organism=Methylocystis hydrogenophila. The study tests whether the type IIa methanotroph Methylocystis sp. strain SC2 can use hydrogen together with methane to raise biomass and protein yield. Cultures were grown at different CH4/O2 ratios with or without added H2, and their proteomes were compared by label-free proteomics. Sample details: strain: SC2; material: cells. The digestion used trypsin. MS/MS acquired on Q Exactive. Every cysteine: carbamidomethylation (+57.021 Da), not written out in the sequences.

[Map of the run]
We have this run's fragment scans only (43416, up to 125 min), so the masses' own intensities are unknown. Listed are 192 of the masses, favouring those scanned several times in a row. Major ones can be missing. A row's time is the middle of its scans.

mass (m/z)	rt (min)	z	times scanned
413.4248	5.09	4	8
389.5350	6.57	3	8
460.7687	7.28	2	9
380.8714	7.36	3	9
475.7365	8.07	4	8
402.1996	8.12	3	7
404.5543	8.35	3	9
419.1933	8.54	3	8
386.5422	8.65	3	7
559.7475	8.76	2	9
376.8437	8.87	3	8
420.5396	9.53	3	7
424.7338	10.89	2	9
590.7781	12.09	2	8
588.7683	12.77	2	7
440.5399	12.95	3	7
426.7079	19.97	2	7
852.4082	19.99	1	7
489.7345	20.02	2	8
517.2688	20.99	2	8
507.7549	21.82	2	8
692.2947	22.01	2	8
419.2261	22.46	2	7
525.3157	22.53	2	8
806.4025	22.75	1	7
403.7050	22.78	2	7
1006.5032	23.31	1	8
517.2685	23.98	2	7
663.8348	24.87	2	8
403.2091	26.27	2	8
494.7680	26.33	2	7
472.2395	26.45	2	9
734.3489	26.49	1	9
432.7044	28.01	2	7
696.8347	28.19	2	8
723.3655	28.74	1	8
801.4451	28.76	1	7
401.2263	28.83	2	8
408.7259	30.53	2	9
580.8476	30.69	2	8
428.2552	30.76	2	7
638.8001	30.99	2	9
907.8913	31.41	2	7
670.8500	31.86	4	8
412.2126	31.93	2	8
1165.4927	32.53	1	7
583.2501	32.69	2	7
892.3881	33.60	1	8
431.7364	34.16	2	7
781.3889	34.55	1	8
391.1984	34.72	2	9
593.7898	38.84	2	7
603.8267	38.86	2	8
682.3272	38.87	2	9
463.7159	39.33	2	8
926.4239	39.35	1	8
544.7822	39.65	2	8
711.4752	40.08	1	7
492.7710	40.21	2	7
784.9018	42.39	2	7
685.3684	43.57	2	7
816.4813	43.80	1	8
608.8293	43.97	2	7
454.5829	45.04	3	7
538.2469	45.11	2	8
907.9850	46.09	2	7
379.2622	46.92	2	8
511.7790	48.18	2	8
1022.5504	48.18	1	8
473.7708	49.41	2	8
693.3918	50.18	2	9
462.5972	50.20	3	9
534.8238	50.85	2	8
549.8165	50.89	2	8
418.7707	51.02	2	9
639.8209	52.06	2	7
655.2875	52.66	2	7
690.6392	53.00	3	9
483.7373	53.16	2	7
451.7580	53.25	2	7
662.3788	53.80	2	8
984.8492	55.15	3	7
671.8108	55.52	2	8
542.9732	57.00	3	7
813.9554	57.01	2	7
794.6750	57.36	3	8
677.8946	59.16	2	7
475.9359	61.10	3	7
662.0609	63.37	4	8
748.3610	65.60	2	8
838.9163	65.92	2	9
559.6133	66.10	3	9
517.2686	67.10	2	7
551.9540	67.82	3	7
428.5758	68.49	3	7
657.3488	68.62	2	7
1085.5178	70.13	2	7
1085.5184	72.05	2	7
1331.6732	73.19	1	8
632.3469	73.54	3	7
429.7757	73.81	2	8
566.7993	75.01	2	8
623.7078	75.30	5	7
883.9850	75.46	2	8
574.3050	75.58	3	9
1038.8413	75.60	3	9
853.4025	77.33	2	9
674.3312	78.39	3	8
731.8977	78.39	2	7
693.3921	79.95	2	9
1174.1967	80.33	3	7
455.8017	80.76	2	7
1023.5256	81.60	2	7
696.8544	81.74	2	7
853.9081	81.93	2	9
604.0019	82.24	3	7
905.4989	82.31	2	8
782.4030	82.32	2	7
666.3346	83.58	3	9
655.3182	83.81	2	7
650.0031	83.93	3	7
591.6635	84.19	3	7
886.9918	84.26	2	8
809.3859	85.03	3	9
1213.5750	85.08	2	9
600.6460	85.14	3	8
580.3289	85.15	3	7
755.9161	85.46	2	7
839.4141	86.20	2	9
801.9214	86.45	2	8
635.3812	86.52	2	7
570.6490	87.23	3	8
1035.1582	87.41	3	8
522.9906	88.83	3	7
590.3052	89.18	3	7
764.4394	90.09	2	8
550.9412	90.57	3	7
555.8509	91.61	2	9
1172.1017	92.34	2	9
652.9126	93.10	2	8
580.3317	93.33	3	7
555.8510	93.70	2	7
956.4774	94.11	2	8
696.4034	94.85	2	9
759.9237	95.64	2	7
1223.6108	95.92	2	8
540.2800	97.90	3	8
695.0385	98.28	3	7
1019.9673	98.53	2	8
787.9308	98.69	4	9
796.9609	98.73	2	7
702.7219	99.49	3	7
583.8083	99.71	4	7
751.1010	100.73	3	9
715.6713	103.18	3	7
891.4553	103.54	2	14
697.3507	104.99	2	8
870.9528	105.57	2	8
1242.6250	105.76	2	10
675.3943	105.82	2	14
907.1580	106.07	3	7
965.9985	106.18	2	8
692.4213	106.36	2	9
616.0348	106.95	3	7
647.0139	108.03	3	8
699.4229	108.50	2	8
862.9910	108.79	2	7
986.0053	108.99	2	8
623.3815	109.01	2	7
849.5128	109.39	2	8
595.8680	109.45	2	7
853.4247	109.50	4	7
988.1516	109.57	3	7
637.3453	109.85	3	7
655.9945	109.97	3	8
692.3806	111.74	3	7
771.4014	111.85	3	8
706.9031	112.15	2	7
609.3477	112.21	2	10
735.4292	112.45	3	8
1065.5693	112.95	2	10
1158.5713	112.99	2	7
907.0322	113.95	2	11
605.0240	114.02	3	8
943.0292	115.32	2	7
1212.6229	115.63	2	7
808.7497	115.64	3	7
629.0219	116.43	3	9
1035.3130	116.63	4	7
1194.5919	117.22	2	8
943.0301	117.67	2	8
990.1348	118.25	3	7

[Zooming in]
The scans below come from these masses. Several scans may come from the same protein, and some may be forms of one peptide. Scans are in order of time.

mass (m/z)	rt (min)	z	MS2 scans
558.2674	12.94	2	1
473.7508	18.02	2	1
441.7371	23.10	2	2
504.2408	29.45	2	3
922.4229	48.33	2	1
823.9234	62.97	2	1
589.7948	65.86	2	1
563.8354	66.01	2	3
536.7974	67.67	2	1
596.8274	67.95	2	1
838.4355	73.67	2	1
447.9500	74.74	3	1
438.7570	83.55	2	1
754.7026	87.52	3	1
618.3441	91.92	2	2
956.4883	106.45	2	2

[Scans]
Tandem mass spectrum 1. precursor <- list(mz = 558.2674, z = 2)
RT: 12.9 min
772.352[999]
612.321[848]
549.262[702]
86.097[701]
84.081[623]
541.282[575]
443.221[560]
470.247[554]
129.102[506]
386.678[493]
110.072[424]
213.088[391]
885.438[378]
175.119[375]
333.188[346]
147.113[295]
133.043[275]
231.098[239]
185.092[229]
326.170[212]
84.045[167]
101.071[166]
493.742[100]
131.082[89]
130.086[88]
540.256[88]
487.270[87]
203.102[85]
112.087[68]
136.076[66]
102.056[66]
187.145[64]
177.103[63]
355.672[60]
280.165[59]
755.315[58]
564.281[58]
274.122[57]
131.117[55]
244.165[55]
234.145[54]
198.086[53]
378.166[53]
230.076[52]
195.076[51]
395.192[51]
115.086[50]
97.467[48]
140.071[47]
Fragment matches: 175.119 y1 +R; 333.188 y3 +SA; 470.247 y4 +H; 541.282 y5 +A; 612.321 y6 +A; 772.352 y7 +C; 386.678 y7(2+); 885.438 y8 +L; 443.221 y8(2+); 493.742 y9(2+) +T; 231.098 b2 +ET; 378.166 y7-NH3(2+); 213.088 b2-H2O; 326.170 b3-H2O; 102.056 a1; 203.102 a2; 549.262 p-H2O(2+); 274.122 LC internal; 84.045 imm. E-H2O; 86.097 imm. L/I; 110.072 imm. H; 112.087 imm. R-NH3; 133.043 imm. C(cam)
Best candidate: ETLCAAHSAR (prob. 0.99)
From: Glutamine-dependent NAD(+) synthetase (nadE, A0A3G8M791, Methylocystis rosea)

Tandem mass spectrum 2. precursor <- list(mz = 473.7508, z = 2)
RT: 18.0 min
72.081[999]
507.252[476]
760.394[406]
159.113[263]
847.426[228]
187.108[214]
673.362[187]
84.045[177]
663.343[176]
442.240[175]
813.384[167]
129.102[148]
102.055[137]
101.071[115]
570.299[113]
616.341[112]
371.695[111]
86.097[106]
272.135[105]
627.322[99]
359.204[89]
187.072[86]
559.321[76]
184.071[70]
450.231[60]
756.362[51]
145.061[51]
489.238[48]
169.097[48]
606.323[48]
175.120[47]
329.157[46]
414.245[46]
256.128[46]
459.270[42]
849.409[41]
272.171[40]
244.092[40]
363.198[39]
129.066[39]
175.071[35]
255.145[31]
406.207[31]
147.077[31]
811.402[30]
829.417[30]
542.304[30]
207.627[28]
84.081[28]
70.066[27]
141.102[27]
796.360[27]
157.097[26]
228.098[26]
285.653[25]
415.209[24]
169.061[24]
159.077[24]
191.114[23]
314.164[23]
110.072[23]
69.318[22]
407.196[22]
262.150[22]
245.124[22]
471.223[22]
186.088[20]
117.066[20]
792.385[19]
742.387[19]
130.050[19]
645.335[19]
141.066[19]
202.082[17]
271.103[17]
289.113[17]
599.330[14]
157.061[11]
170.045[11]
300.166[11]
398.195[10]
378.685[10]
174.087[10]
Fragment matches: 175.120 y1 +R; 272.171 y2 +P; 359.204 y3 +S; 559.321 y5 +SL; 616.341 y6 +G; 673.362 y7 +G; 760.394 y8 +S; 847.426 y9 +S; 187.108 b2 +VS; 255.145 y2-NH3; 742.387 y8-H2O; 371.695 y8-H2O(2+); 829.417 y9-H2O; 415.209 y9-H2O(2+); 169.097 b2-H2O; 256.128 b3-H2O; 159.113 a2; 117.066 SG-CO internal; 145.061 SG internal; 147.077 SS-CO internal; 157.061 SS-H2O internal; 175.071 SS internal; 184.071 SGG-H2O internal; 202.082 SGG internal; 289.113 SSGG internal; 70.066 imm. P; 72.081 imm. V; 86.097 imm. L/I
Best candidate: VSSGGSLSPR (prob. 0.99)
From: Glutamine-dependent NAD(+) synthetase (nadE, A0A3G8M791, Methylocystis rosea)

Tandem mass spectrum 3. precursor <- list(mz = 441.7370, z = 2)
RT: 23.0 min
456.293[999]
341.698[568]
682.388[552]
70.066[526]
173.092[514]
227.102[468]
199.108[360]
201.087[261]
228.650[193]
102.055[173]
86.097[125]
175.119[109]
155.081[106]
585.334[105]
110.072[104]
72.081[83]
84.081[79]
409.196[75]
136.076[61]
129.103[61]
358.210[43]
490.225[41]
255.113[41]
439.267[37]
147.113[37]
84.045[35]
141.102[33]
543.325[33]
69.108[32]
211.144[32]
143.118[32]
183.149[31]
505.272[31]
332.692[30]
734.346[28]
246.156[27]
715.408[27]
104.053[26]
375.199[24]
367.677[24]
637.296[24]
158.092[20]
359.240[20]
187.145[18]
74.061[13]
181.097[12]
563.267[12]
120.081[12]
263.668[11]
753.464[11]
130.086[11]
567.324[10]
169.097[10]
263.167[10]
Fragment matches: 175.119 y1 +R; 246.156 y2 +A; 359.240 y3 +I; 456.293 y4 +P; 228.650 y4(2+); 585.334 y5 +E; 682.388 y6 +P; 341.698 y6(2+); 201.087 b2 +AE; 158.092 y1-NH3; 439.267 y4-NH3; 567.324 y5-H2O; 332.692 y6-H2O(2+); 173.092 a2; 183.149 PI-CO internal; 199.108 EP-CO internal; 211.144 PI internal; 227.102 EP internal; 70.066 imm. P; 84.045 imm. E-H2O; 86.097 imm. L/I; 102.055 imm. E
Best candidate: AEPEPIAR (prob. 0.99)
From: Uncharacterized protein (EHO51_03135, A0A3G8M1L1, Methylocystis rosea)

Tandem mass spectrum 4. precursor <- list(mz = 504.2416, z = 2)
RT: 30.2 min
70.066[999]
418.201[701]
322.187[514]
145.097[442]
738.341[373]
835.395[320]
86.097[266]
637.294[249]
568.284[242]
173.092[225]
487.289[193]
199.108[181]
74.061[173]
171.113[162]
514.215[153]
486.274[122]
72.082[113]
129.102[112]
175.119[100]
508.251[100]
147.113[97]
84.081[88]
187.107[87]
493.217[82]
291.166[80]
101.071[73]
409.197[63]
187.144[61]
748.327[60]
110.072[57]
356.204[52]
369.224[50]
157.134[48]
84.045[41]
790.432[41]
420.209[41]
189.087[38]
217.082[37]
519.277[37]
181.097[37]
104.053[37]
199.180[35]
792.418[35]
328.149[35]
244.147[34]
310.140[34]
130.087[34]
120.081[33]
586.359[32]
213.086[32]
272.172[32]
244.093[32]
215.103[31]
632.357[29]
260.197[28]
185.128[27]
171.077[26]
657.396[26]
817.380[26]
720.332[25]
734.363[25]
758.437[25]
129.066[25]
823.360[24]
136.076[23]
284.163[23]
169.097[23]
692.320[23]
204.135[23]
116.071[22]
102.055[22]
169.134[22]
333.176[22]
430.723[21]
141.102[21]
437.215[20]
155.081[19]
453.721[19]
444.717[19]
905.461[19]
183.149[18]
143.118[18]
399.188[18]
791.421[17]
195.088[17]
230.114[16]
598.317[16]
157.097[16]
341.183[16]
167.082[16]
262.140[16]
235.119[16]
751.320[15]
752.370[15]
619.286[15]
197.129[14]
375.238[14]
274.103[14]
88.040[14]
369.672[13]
Fragment matches: 175.119 y1 +R; 322.187 y2 +F; 437.215 y3 +D; 508.251 y4 +A; 637.294 y5 +E; 738.341 y6 +T; 369.672 y6(2+); 835.395 y7 +P; 418.201 y7(2+); 453.721 y8(2+) +A; 173.092 b2 +TA; 619.286 y5-H2O; 720.332 y6-H2O; 817.380 y7-H2O; 409.197 y7-H2O(2+); 444.717 y8-H2O(2+); 155.081 b2-H2O; 74.061 a1; 145.097 a2; 141.102 AP-CO internal; 169.097 AP internal; 171.113 PT-CO internal; 181.097 PT-H2O internal; 199.108 PT internal; 310.140 PTE-H2O internal; 328.149 PTE internal; 399.188 APTE internal; 514.215 PTEAD internal; 70.066 imm. P; 84.045 imm. E-H2O; 88.040 imm. D; 102.055 imm. E; 120.081 imm. F
Best candidate: TAPTEADFR (prob. 0.99)
From: Uncharacterized protein (EHO51_03135, A0A3G8M1L1, Methylocystis rosea)

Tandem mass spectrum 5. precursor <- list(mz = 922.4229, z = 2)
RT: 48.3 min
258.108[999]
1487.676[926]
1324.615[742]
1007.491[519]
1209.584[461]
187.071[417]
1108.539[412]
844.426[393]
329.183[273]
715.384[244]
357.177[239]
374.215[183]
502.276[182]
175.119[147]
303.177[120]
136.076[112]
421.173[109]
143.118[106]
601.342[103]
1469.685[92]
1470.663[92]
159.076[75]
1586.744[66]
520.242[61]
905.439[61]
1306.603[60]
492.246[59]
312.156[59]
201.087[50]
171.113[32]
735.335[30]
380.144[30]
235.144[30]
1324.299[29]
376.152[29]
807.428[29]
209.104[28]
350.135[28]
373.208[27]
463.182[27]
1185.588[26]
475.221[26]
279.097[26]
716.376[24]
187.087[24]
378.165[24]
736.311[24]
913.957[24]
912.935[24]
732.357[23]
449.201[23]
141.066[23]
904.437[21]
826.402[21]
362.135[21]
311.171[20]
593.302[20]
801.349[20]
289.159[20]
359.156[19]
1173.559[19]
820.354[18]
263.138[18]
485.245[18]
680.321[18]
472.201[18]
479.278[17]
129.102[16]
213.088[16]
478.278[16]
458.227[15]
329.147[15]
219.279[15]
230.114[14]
Fragment matches: 175.119 y1 +R; 303.177 y3 +GA; 374.215 y4 +A; 502.276 y5 +Q; 601.342 y6 +V; 715.384 y7 +N; 844.426 y8 +E; 1007.491 y9 +Y; 1108.539 y10 +T; 1209.584 y11 +T; 1324.615 y12 +D; 1487.676 y13 +Y; 1586.744 y14 +V; 187.071 b2 +GE; 258.108 b3 +A; 357.177 b4 +V; 520.242 b5 +Y; 736.311 b7 +DT; 485.245 y5-NH3; 1306.603 y12-H2O; 735.335 y13-H2O(2+); 159.076 a2; 230.114 a3; 329.183 a4; 492.246 a5; 143.118 AV-CO internal; 171.113 AV internal; 201.087 EA internal; 235.144 VY-CO internal; 263.138 VY internal; 279.097 YD internal; 362.135 YDT-H2O internal; 378.165 VYD internal; 380.144 YDT internal; 449.201 AVYD internal; 136.076 imm. Y
Best candidate: GEAVYDTTYENVQAGAR (prob. 0.99)
From: Glutamine-dependent NAD(+) synthetase (nadE, A0A3G8M791, Methylocystis rosea)

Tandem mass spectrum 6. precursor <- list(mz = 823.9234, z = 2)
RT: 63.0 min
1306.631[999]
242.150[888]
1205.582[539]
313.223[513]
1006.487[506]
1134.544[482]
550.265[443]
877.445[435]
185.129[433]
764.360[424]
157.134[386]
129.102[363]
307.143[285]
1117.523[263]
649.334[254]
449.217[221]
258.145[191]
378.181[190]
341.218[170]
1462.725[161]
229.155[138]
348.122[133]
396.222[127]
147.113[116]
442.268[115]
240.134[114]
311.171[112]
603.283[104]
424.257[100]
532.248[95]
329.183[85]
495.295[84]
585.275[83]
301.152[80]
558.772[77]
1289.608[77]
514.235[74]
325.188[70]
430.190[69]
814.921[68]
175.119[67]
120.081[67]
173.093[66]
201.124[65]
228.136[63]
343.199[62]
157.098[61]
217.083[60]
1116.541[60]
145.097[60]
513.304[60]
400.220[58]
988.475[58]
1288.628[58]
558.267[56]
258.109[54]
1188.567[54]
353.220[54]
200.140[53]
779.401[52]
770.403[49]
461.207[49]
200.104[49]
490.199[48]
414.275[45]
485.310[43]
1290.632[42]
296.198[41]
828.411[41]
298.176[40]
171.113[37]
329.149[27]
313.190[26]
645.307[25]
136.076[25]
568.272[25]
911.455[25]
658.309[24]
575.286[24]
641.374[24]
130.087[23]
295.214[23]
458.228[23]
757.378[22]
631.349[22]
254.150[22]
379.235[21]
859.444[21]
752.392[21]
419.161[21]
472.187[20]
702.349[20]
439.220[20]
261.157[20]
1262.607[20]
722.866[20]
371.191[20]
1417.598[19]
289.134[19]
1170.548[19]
Fragment matches: 147.113 y1 +K; 307.143 y2 +C; 378.181 y3 +A; 449.217 y4 +A; 550.265 y5 +T; 649.334 y6 +V; 764.360 y7 +D; 877.445 y8 +I; 1006.487 y9 +E; 1134.544 y10 +Q; 1205.582 y11 +A; 1306.631 y12 +T; 1462.725 y14 +GV; 185.129 b2 +AL; 242.150 b3 +G; 341.218 b4 +V; 442.268 b5 +T; 513.304 b6 +A; 770.403 b8 +QE; 129.102 y1-H2O; 130.087 y1-NH3; 289.134 y2-H2O; 988.475 y9-H2O; 1116.541 y10-H2O; 1117.523 y10-NH3; 558.772 y10-H2O(2+); 1288.628 y12-H2O; 1289.608 y12-NH3; 645.307 y12-NH3(2+); 779.401 y15-H2O(2+); 424.257 b5-H2O; 495.295 b6-H2O; 752.392 b8-H2O; 157.134 a2; 313.223 a4; 414.275 a5; 485.310 a6; 814.921 p-H2O(2+); 145.097 TA-CO internal; 157.098 GV internal; 171.113 LG internal; 173.093 TA internal; 200.104 AQ internal; 201.124 VT internal; 240.134 GVT-H2O internal; 258.109 QE internal; 258.145 GVT internal; 301.152 TAQ internal; 329.183 GVTA internal; 343.199 VTAA internal; 371.191 QEI internal; 400.220 VTAQ internal; 430.190 TAQE internal
Best candidate: ALGVTAQEIDVTAACK (prob. 0.99)
From: Glutamine-dependent NAD(+) synthetase (nadE, A0A3G8M791, Methylocystis rosea)

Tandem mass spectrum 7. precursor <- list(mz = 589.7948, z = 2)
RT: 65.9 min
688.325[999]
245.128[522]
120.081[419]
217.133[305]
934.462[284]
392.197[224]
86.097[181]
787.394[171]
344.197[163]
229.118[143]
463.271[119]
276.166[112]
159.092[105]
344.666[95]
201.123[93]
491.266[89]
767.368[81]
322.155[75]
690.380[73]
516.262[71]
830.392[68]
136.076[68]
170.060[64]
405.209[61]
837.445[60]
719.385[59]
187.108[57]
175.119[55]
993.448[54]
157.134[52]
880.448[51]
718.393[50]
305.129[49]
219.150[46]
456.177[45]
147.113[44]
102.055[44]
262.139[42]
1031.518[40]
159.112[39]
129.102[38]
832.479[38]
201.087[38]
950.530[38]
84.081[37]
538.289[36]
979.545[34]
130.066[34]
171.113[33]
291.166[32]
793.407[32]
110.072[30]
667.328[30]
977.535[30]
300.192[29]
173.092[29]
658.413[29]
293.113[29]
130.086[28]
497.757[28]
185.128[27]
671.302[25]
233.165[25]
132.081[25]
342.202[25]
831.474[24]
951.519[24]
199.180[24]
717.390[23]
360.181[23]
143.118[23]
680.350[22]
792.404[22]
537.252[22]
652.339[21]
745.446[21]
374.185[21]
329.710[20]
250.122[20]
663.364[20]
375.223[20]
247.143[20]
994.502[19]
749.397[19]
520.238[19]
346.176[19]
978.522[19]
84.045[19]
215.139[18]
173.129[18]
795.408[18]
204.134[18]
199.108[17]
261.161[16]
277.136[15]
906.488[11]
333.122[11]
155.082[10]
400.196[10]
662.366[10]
Fragment matches: 175.119 y1 +R; 276.166 y2 +T; 405.209 y3 +E; 520.238 y4 +D; 688.325 y6 +PA; 344.666 y6(2+); 787.394 y7 +V; 934.462 y8 +F; 1031.518 y9 +P; 516.262 y9(2+); 245.128 b2 +FP; 392.197 b3 +F; 491.266 b4 +V; 671.302 y6-NH3; 374.185 b3-H2O; 217.133 a2; 463.271 a4; 219.150 FV-CO internal; 247.143 FV internal; 344.197 PFV internal; 84.045 imm. E-H2O; 102.055 imm. E; 120.081 imm. F
Best candidate: FPFVPADETR (prob. 0.99)
From: Glutamine-dependent NAD(+) synthetase (nadE, A0A3G8M791, Methylocystis rosea)

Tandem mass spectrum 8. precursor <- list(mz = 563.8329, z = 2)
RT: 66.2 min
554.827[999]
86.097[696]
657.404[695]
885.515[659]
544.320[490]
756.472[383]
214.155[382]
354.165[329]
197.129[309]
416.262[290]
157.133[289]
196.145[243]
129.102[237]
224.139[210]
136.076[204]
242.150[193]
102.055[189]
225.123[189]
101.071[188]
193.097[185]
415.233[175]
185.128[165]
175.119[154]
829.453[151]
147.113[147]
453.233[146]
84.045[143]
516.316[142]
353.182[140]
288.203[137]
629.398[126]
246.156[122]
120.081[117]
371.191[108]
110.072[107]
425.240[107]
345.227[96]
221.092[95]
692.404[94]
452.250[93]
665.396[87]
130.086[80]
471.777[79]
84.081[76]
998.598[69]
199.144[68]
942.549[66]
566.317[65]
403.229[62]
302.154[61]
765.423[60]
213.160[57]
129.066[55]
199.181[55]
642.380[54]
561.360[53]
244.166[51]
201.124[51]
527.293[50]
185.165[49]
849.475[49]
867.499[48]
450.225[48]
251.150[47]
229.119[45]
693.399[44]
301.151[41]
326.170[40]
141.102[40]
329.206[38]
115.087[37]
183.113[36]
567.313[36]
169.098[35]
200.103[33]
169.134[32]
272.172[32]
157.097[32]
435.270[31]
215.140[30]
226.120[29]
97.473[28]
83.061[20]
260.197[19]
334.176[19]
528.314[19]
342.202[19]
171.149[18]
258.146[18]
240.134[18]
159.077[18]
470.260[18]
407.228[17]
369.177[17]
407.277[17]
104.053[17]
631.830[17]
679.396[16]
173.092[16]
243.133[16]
Fragment matches: 175.119 y1 +R; 246.156 y2 +A; 345.227 y3 +V; 416.262 y4 +A; 544.320 y5 +Q; 657.404 y6 +L; 329.206 y6(2+); 756.472 y7 +V; 885.515 y8 +E; 998.598 y9 +L; 242.150 b2 +QL; 371.191 b3 +E; 470.260 b4 +V; 527.293 y5-NH3; 867.499 y8-H2O; 224.139 b2-H2O; 225.123 b2-NH3; 353.182 b3-H2O; 354.165 b3-NH3; 452.250 b4-H2O; 453.233 b4-NH3; 566.317 b5-NH3; 693.399 b6-H2O; 101.071 a1; 214.155 a2; 554.827 p-H2O(2+); 185.165 VL-CO internal; 200.103 QA internal; 201.124 EV-CO internal; 213.160 VL internal; 215.140 LE-CO internal; 229.119 EV internal; 243.133 LE internal; 342.202 LEV internal; 84.045 imm. E-H2O; 86.097 imm. L/I; 102.055 imm. E
Best candidate: QLEVLQAVAR (prob. 0.99)
From: Uncharacterized protein (EHO51_03135, A0A3G8M1L1, Methylocystis rosea)
Probably co-isolated: AILHMLSTLK, charge 2, m/z 563.84; its peaks: 147.113 y1; 185.128 b2; 260.197 y2; 435.270 b4; 561.360 y5; 679.396 b6; 692.404 y6; 942.549 y8

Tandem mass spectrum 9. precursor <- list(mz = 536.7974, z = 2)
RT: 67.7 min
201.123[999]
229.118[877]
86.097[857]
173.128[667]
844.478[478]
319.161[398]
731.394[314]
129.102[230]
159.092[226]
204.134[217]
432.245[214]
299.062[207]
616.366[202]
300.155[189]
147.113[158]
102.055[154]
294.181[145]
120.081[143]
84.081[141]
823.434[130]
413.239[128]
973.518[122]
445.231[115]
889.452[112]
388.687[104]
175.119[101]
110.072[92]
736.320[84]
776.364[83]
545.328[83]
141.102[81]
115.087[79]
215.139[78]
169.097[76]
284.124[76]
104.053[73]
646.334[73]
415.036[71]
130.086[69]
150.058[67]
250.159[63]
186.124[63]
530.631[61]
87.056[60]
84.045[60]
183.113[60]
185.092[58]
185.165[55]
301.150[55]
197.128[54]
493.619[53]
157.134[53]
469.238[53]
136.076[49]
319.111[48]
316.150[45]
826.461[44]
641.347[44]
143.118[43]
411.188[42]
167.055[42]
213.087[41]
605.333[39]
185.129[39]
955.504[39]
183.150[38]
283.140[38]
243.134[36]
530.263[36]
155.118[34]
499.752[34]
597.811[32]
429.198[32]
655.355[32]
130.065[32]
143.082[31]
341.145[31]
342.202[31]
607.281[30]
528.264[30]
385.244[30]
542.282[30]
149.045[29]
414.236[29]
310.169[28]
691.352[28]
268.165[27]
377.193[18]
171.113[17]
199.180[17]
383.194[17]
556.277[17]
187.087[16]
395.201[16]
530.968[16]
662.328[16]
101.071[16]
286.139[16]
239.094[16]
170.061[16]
Fragment matches: 147.113 y1 +K; 204.134 y2 +G; 319.161 y3 +D; 432.245 y4 +L; 545.328 y5 +L; 616.366 y6 +A; 731.394 y7 +D; 844.478 y8 +I; 973.518 y9 +E; 229.118 b2 +VE; 342.202 b3 +I; 528.264 b5 +DA; 641.347 b6 +L; 129.102 y1-H2O; 130.086 y1-NH3; 186.124 y2-H2O; 301.150 y3-H2O; 414.236 y4-H2O; 826.461 y8-H2O; 955.504 y9-H2O; 201.123 a2; 157.134 AL-CO internal; 185.129 AL internal; 215.139 EI-CO internal; 243.134 EI internal; 286.139 LDG internal; 300.155 IDA internal; 413.239 IDAL internal; 429.198 EIDA internal; 84.045 imm. E-H2O; 84.081 imm. K-NH3; 86.097 imm. L/I; 102.055 imm. E
Best candidate: VEIDALLDGK (prob. 0.99)
From: Uncharacterized protein (EHO51_03135, A0A3G8M1L1, Methylocystis rosea)

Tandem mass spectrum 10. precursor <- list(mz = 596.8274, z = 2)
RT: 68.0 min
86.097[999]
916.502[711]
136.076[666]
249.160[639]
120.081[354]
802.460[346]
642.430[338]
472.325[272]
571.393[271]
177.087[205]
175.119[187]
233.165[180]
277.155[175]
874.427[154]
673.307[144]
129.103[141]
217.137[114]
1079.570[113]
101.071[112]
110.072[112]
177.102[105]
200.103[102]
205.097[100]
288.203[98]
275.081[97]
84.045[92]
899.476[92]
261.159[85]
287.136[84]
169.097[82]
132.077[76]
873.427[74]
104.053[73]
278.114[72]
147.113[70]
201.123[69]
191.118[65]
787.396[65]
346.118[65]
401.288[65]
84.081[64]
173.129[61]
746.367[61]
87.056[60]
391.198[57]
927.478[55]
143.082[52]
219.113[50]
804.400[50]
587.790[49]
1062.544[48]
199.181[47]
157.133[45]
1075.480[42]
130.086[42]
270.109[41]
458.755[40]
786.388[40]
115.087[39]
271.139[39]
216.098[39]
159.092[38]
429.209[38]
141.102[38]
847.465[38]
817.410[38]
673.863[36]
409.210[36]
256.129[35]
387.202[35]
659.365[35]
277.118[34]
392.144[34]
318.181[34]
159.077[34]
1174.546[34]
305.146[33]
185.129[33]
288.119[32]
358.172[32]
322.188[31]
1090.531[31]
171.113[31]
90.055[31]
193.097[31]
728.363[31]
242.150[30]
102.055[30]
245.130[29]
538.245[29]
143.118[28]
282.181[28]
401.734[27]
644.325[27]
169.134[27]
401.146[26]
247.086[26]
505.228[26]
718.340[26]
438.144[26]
Fragment matches: 175.119 y1 +R; 288.203 y2 +L; 401.288 y3 +I; 472.325 y4 +A; 571.393 y5 +V; 642.430 y6 +A; 802.460 y7 +C; 401.734 y7(2+); 916.502 y8 +N; 458.755 y8(2+); 1079.570 y9 +Y; 277.155 b2 +LY; 391.198 b3 +N; 899.476 y8-NH3; 1062.544 y9-NH3; 249.160 a2; 143.118 AV-CO internal; 157.133 AI-CO internal; 171.113 AV internal; 185.129 AI internal; 242.150 AVA internal; 247.086 NC-CO internal; 275.081 NC internal; 278.114 YN internal; 346.118 NCA internal; 438.144 YNC internal; 86.097 imm. L/I; 87.056 imm. N; 136.076 imm. Y
Best candidate: LYNCAVAILR (prob. 0.99)
From: Glutamine-dependent NAD(+) synthetase (nadE, A0A3G8M791, Methylocystis rosea)

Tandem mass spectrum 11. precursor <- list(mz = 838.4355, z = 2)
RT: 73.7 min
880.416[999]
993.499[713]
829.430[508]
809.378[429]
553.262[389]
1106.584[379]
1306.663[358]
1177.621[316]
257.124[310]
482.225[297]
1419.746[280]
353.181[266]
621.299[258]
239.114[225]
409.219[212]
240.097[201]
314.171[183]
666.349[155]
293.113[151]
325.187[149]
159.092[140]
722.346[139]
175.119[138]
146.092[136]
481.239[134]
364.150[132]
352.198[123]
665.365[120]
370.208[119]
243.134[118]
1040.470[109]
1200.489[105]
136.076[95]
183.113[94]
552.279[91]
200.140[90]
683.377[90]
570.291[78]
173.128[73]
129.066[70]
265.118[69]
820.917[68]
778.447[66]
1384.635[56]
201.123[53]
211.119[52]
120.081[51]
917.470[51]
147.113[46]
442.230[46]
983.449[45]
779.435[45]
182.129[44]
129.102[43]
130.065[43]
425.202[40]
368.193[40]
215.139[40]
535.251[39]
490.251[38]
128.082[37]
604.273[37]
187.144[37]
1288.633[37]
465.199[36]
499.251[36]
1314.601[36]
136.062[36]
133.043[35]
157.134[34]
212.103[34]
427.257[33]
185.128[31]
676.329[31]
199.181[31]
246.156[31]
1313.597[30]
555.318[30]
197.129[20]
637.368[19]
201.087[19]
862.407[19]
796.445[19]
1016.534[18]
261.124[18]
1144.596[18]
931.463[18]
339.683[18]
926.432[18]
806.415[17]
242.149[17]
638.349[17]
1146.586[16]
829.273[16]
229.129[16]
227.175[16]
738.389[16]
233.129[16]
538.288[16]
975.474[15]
Fragment matches: 175.119 y1 +R; 246.156 y2 +A; 409.219 y3 +Y; 621.299 y5 +PD; 722.346 y6 +T; 809.378 y7 +S; 880.416 y8 +A; 993.499 y9 +I; 1106.584 y10 +L; 1177.621 y11 +A; 1306.663 y12 +E; 1419.746 y13 +I; 257.124 b2 +QQ; 370.208 b3 +I; 499.251 b4 +E; 570.291 b5 +A; 683.377 b6 +L; 604.273 y5-NH3; 862.407 y8-H2O; 239.114 b2-H2O; 240.097 b2-NH3; 352.198 b3-H2O; 353.181 b3-NH3; 481.239 b4-H2O; 482.225 b4-NH3; 552.279 b5-H2O; 553.262 b5-NH3; 665.365 b6-H2O; 666.349 b6-NH3; 778.447 b7-H2O; 779.435 b7-NH3; 229.129 a2; 829.430 p-H2O(2+); 157.134 AL-CO internal; 185.128 AL internal; 199.181 LI-CO internal; 201.087 EA internal; 215.139 IE-CO internal; 227.175 LI internal; 242.149 QI internal; 243.134 IE internal; 314.171 IEA internal; 427.257 IEAL internal; 442.230 QIEA internal; 136.076 imm. Y
Best candidate: QQIEALIASTPDYAR (prob. 0.99)
From: Uncharacterized protein (EHO51_03135, A0A3G8M1L1, Methylocystis rosea)

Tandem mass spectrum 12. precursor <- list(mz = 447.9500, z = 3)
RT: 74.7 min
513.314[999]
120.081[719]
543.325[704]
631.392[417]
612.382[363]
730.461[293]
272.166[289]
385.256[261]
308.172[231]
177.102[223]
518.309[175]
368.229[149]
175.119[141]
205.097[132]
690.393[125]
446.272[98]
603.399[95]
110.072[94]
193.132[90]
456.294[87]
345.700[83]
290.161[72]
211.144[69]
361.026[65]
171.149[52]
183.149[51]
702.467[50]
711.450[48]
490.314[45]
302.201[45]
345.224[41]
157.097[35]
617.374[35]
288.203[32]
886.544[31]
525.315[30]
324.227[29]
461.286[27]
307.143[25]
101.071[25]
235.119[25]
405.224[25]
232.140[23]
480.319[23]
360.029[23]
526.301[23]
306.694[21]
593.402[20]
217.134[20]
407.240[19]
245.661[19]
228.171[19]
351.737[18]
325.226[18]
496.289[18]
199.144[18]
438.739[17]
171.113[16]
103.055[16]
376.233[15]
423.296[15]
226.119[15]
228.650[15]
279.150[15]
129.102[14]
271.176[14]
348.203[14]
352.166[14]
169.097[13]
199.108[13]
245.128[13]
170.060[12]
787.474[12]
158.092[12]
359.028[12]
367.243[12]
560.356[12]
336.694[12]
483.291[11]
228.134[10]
Fragment matches: 175.119 y1 +R; 288.203 y2 +L; 385.256 y3 +P; 193.132 y3(2+); 456.294 y4 +A; 228.650 y4(2+); 513.314 y5 +G; 612.382 y6 +V; 306.694 y6(2+); 711.450 y7 +V; 171.113 b2 +GI; 308.172 b3 +H; 405.224 b4 +P; 518.309 b5 +L; 631.392 b6 +I; 730.461 b7 +V; 886.544 b9 +VG; 158.092 y1-NH3; 271.176 y2-NH3; 367.243 y3-H2O; 368.229 y3-NH3; 496.289 y5-NH3; 290.161 b3-H2O; 490.314 a5; 603.399 a6; 702.467 a7; 129.102 VG-CO internal; 157.097 VG internal; 169.097 AP internal; 171.149 VV-CO internal; 183.149 PL-CO internal; 199.144 VV internal; 211.144 PL internal; 226.119 GAP internal; 228.134 VGA internal; 235.119 HP internal; 324.227 PLI internal; 348.203 IHP internal; 423.296 PLIV internal; 461.286 IHPL internal; 110.072 imm. H
Best candidate: GIHPLIVVGAPLR (prob. 0.99)
From: Glutamine-dependent NAD(+) synthetase (nadE, A0A3G8M791, Methylocystis rosea)
Probably co-isolated: GFFPTLGR, charge 2, m/z 447.74; its peaks: 205.097 b2; 232.140 y2; 345.224 y3; 352.166 b3; 446.272 y4; 543.325 y5; 690.393 y6

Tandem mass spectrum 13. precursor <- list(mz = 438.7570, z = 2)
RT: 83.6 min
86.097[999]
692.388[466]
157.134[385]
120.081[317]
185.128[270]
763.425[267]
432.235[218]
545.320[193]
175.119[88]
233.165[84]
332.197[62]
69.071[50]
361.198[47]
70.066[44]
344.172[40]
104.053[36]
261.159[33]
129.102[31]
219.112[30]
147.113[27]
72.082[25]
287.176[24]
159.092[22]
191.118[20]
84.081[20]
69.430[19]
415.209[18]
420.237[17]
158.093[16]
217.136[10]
Fragment matches: 175.119 y1 +R; 361.198 y2 +W; 432.235 y3 +A; 545.320 y4 +L; 692.388 y5 +F; 763.425 y6 +A; 185.128 b2 +IA; 332.197 b3 +F; 158.093 y1-NH3; 344.172 y2-NH3; 415.209 y3-NH3; 157.134 a2; 191.118 AF-CO internal; 219.112 AF internal; 233.165 FL-CO internal; 261.159 FL internal; 86.097 imm. L/I; 120.081 imm. F; 159.092 imm. W
Best candidate: IAFLAWR (prob. 0.99)
From: Glutamine-dependent NAD(+) synthetase (nadE, A0A3G8M791, Methylocystis rosea)

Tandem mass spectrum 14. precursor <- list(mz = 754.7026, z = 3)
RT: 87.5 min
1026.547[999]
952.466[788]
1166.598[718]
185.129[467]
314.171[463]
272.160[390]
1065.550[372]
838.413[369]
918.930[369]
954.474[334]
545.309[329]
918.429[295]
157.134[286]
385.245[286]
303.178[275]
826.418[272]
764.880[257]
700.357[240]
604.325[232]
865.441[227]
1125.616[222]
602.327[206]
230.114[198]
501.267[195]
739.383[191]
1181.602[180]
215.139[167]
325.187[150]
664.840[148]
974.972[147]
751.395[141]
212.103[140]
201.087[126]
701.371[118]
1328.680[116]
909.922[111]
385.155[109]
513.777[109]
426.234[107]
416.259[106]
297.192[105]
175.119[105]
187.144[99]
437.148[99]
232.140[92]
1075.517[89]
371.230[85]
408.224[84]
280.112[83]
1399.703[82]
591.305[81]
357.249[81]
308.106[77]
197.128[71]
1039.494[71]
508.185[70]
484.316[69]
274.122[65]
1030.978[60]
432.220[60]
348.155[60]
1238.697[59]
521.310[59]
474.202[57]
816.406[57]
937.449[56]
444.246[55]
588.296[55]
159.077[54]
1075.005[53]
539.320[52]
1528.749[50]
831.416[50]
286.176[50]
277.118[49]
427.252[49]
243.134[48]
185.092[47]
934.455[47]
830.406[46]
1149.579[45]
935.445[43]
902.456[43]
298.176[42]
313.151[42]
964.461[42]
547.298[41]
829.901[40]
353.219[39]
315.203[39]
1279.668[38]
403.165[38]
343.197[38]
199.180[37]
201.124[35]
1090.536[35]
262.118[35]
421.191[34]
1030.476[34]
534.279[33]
Fragment matches: 175.119 y1 +R; 303.178 y2 +Q; 432.220 y3 +E; 545.309 y4 +L; 602.327 y5 +G; 739.383 y6 +H; 826.418 y7 +S; 954.474 y8 +Q; 534.279 y9(2+) +I; 1181.602 y10 +N; 591.305 y10(2+); 1328.680 y11 +F; 664.840 y11(2+); 1399.703 y12 +A; 700.357 y12(2+); 1528.749 y13 +E; 764.880 y13(2+); 838.413 y14(2+) +F; 918.429 y15(2+) +C; 974.972 y16(2+) +L; 1039.494 y17(2+) +E; 1075.005 y18(2+) +A; 185.129 b2 +LA; 314.171 b3 +E; 427.252 b4 +L; 937.449 y8-NH3; 829.901 y14-NH3(2+); 909.922 y15-NH3(2+); 1030.476 y17-H2O(2+); 1030.978 y17-NH3(2+); 157.134 a2; 286.176 a3; 348.155 FEA internal; 385.155 ELC-H2O internal; 403.165 ELC internal; 421.191 LCF internal; 437.148 CFE internal; 474.202 AELC internal; 508.185 CFEA internal; 830.406 y14-NH3(2+)+i; 918.930 y15(2+)+i
Best candidate: LAELCFEAFNIQSHGLEQR (prob. 0.99)
From: Glutamine-dependent NAD(+) synthetase (nadE, A0A3G8M791, Methylocystis rosea)
Probably co-isolated: GATITLSNFGMIAGR, charge 2, m/z 754.90; its peaks: 230.114 b3; 232.140 y2; 343.197 b4; 416.259 y4; 444.246 b5; 604.325 y6; 751.395 y7; 865.441 y8; 952.466 y9; 1065.550 y10; 1166.598 y11

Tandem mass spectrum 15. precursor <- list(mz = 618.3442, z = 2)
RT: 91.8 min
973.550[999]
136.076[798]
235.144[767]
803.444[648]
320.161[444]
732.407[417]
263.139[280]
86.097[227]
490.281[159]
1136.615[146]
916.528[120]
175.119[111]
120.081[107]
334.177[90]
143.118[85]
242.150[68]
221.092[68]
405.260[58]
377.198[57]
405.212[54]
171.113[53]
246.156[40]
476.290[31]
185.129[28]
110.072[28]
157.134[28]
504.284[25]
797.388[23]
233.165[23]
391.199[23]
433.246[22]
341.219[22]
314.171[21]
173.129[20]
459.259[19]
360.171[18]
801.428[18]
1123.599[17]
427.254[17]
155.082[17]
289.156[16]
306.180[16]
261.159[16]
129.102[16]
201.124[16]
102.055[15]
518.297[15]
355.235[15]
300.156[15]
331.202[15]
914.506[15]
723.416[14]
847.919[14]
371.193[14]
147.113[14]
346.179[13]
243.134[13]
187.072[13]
Fragment matches: 175.119 y1 +R; 246.156 y2 +A; 377.198 y3 +M; 490.281 y4 +L; 732.407 y6 +LE; 803.444 y7 +A; 916.528 y8 +L; 973.550 y9 +G; 1136.615 y10 +Y; 263.139 b2 +VY; 320.161 b3 +G; 433.246 b4 +L; 504.284 b5 +A; 360.171 y3-NH3; 235.144 a2; 476.290 a5; 143.118 GL-CO internal; 157.134 LA-CO internal; 171.113 GL internal; 185.129 LA internal; 221.092 YG internal; 242.150 GLA internal; 243.134 LE internal; 314.171 ALE internal; 334.177 YGL internal; 355.235 GLAL internal; 405.212 YGLA internal; 427.254 LALE internal; 86.097 imm. L/I; 102.055 imm. E; 136.076 imm. Y
Best candidate: VYGLALELMAR (prob. 0.99)
From: Uncharacterized protein (EHO51_03135, A0A3G8M1L1, Methylocystis rosea)

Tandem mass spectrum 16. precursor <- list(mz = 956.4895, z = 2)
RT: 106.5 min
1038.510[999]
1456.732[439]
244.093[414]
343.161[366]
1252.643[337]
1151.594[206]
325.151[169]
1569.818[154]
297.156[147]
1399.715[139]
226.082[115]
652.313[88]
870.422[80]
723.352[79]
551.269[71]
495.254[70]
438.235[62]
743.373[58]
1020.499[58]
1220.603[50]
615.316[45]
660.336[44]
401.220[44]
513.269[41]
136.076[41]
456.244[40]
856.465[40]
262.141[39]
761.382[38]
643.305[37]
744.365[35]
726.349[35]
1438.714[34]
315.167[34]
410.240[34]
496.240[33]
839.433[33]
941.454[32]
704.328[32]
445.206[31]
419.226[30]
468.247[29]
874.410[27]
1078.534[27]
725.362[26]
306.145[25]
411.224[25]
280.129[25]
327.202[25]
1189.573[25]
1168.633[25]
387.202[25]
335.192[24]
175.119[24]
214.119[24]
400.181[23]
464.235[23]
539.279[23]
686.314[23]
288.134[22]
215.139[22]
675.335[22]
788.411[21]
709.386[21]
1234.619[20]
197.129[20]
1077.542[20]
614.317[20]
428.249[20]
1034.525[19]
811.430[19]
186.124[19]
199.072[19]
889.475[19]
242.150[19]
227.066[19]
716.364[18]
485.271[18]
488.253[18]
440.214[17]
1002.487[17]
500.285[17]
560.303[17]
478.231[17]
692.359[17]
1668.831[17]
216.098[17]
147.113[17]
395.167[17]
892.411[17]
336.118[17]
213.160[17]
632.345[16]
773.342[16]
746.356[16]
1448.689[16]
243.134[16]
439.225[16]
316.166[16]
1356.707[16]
Fragment matches: 147.113 y1 +K; 335.192 y3 +ST; 464.235 y4 +E; 551.269 y5 +S; 652.313 y6 +T; 723.352 y7 +A; 870.422 y8 +F; 941.454 y9 +A; 1038.510 y10 +P; 1151.594 y11 +L; 1252.643 y12 +T; 1399.715 y13 +F; 1456.732 y14 +G; 1569.818 y15 +L; 244.093 b2 +EN; 343.161 b3 +V; 456.244 b4 +L; 513.269 b5 +G; 660.336 b6 +F; 761.382 b7 +T; 1020.499 y10-H2O; 1438.714 y14-H2O; 226.082 b2-H2O; 227.066 b2-NH3; 325.151 b3-H2O; 438.235 b4-H2O; 495.254 b5-H2O; 496.240 b5-NH3; 643.305 b6-NH3; 743.373 b7-H2O; 216.098 a2; 315.167 a3; 428.249 a4; 485.271 a5; 632.345 a6; 186.124 NV-CO internal; 197.129 TL-H2O internal; 213.160 VL internal; 214.119 NV internal; 215.139 TL internal; 288.134 GFT-H2O internal; 306.145 GFT internal; 316.166 PAF internal; 327.202 NVL internal; 387.202 PAFA internal; 419.226 LGFT internal; 488.253 PAFAT internal
Best candidate: ENVLGFTLPAFATSESTK (prob. 0.99)
From: Glutamine-dependent NAD(+) synthetase (nadE, A0A3G8M791, Methylocystis rosea)

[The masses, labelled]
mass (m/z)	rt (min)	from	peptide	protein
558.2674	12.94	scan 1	ETLCAAHSAR	nadE
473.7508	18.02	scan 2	VSSGGSLSPR	nadE
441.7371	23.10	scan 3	AEPEPIAR	Uncharacterized protein (A0A3G8M1L1)
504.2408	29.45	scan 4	TAPTEADFR	Uncharacterized protein (A0A3G8M1L1)
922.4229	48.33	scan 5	GEAVYDTTYENVQAGAR	nadE
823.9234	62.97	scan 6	ALGVTAQEIDVTAACK	nadE
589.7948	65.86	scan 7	FPFVPADETR	nadE
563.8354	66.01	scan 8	QLEVLQAVAR	Uncharacterized protein (A0A3G8M1L1)
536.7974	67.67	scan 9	VEIDALLDGK	Uncharacterized protein (A0A3G8M1L1)
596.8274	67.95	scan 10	LYNCAVAILR	nadE
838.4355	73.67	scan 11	QQIEALIASTPDYAR	Uncharacterized protein (A0A3G8M1L1)
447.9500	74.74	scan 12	GIHPLIVVGAPLR	nadE
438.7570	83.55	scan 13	IAFLAWR	nadE
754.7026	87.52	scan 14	LAELCFEAFNIQSHGLEQR	nadE
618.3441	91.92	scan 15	VYGLALELMAR	Uncharacterized protein (A0A3G8M1L1)
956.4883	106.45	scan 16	ENVLGFTLPAFATSESTK	nadE

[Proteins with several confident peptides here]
- Scans 1, 2, 5, 6, 7, 10, 12, 13, 14 and 16: 10 peptides of Glutamine-dependent NAD(+) synthetase (nadE, A0A3G8M791, Methylocystis rosea). These scans cover residues 88-100, 105-114, 217-226, 329-357, 395-412, 421-436, 449-465, 585-591 and 646-655 of its 677 residues.
- Scans 3, 4, 8, 9, 11 and 15: 6 peptides of Uncharacterized protein (EHO51_03135, A0A3G8M1L1, Methylocystis rosea). These scans cover residues 56-70, 125-132, 137-146, 197-205, 219-228 and 261-271 of its 272 residues.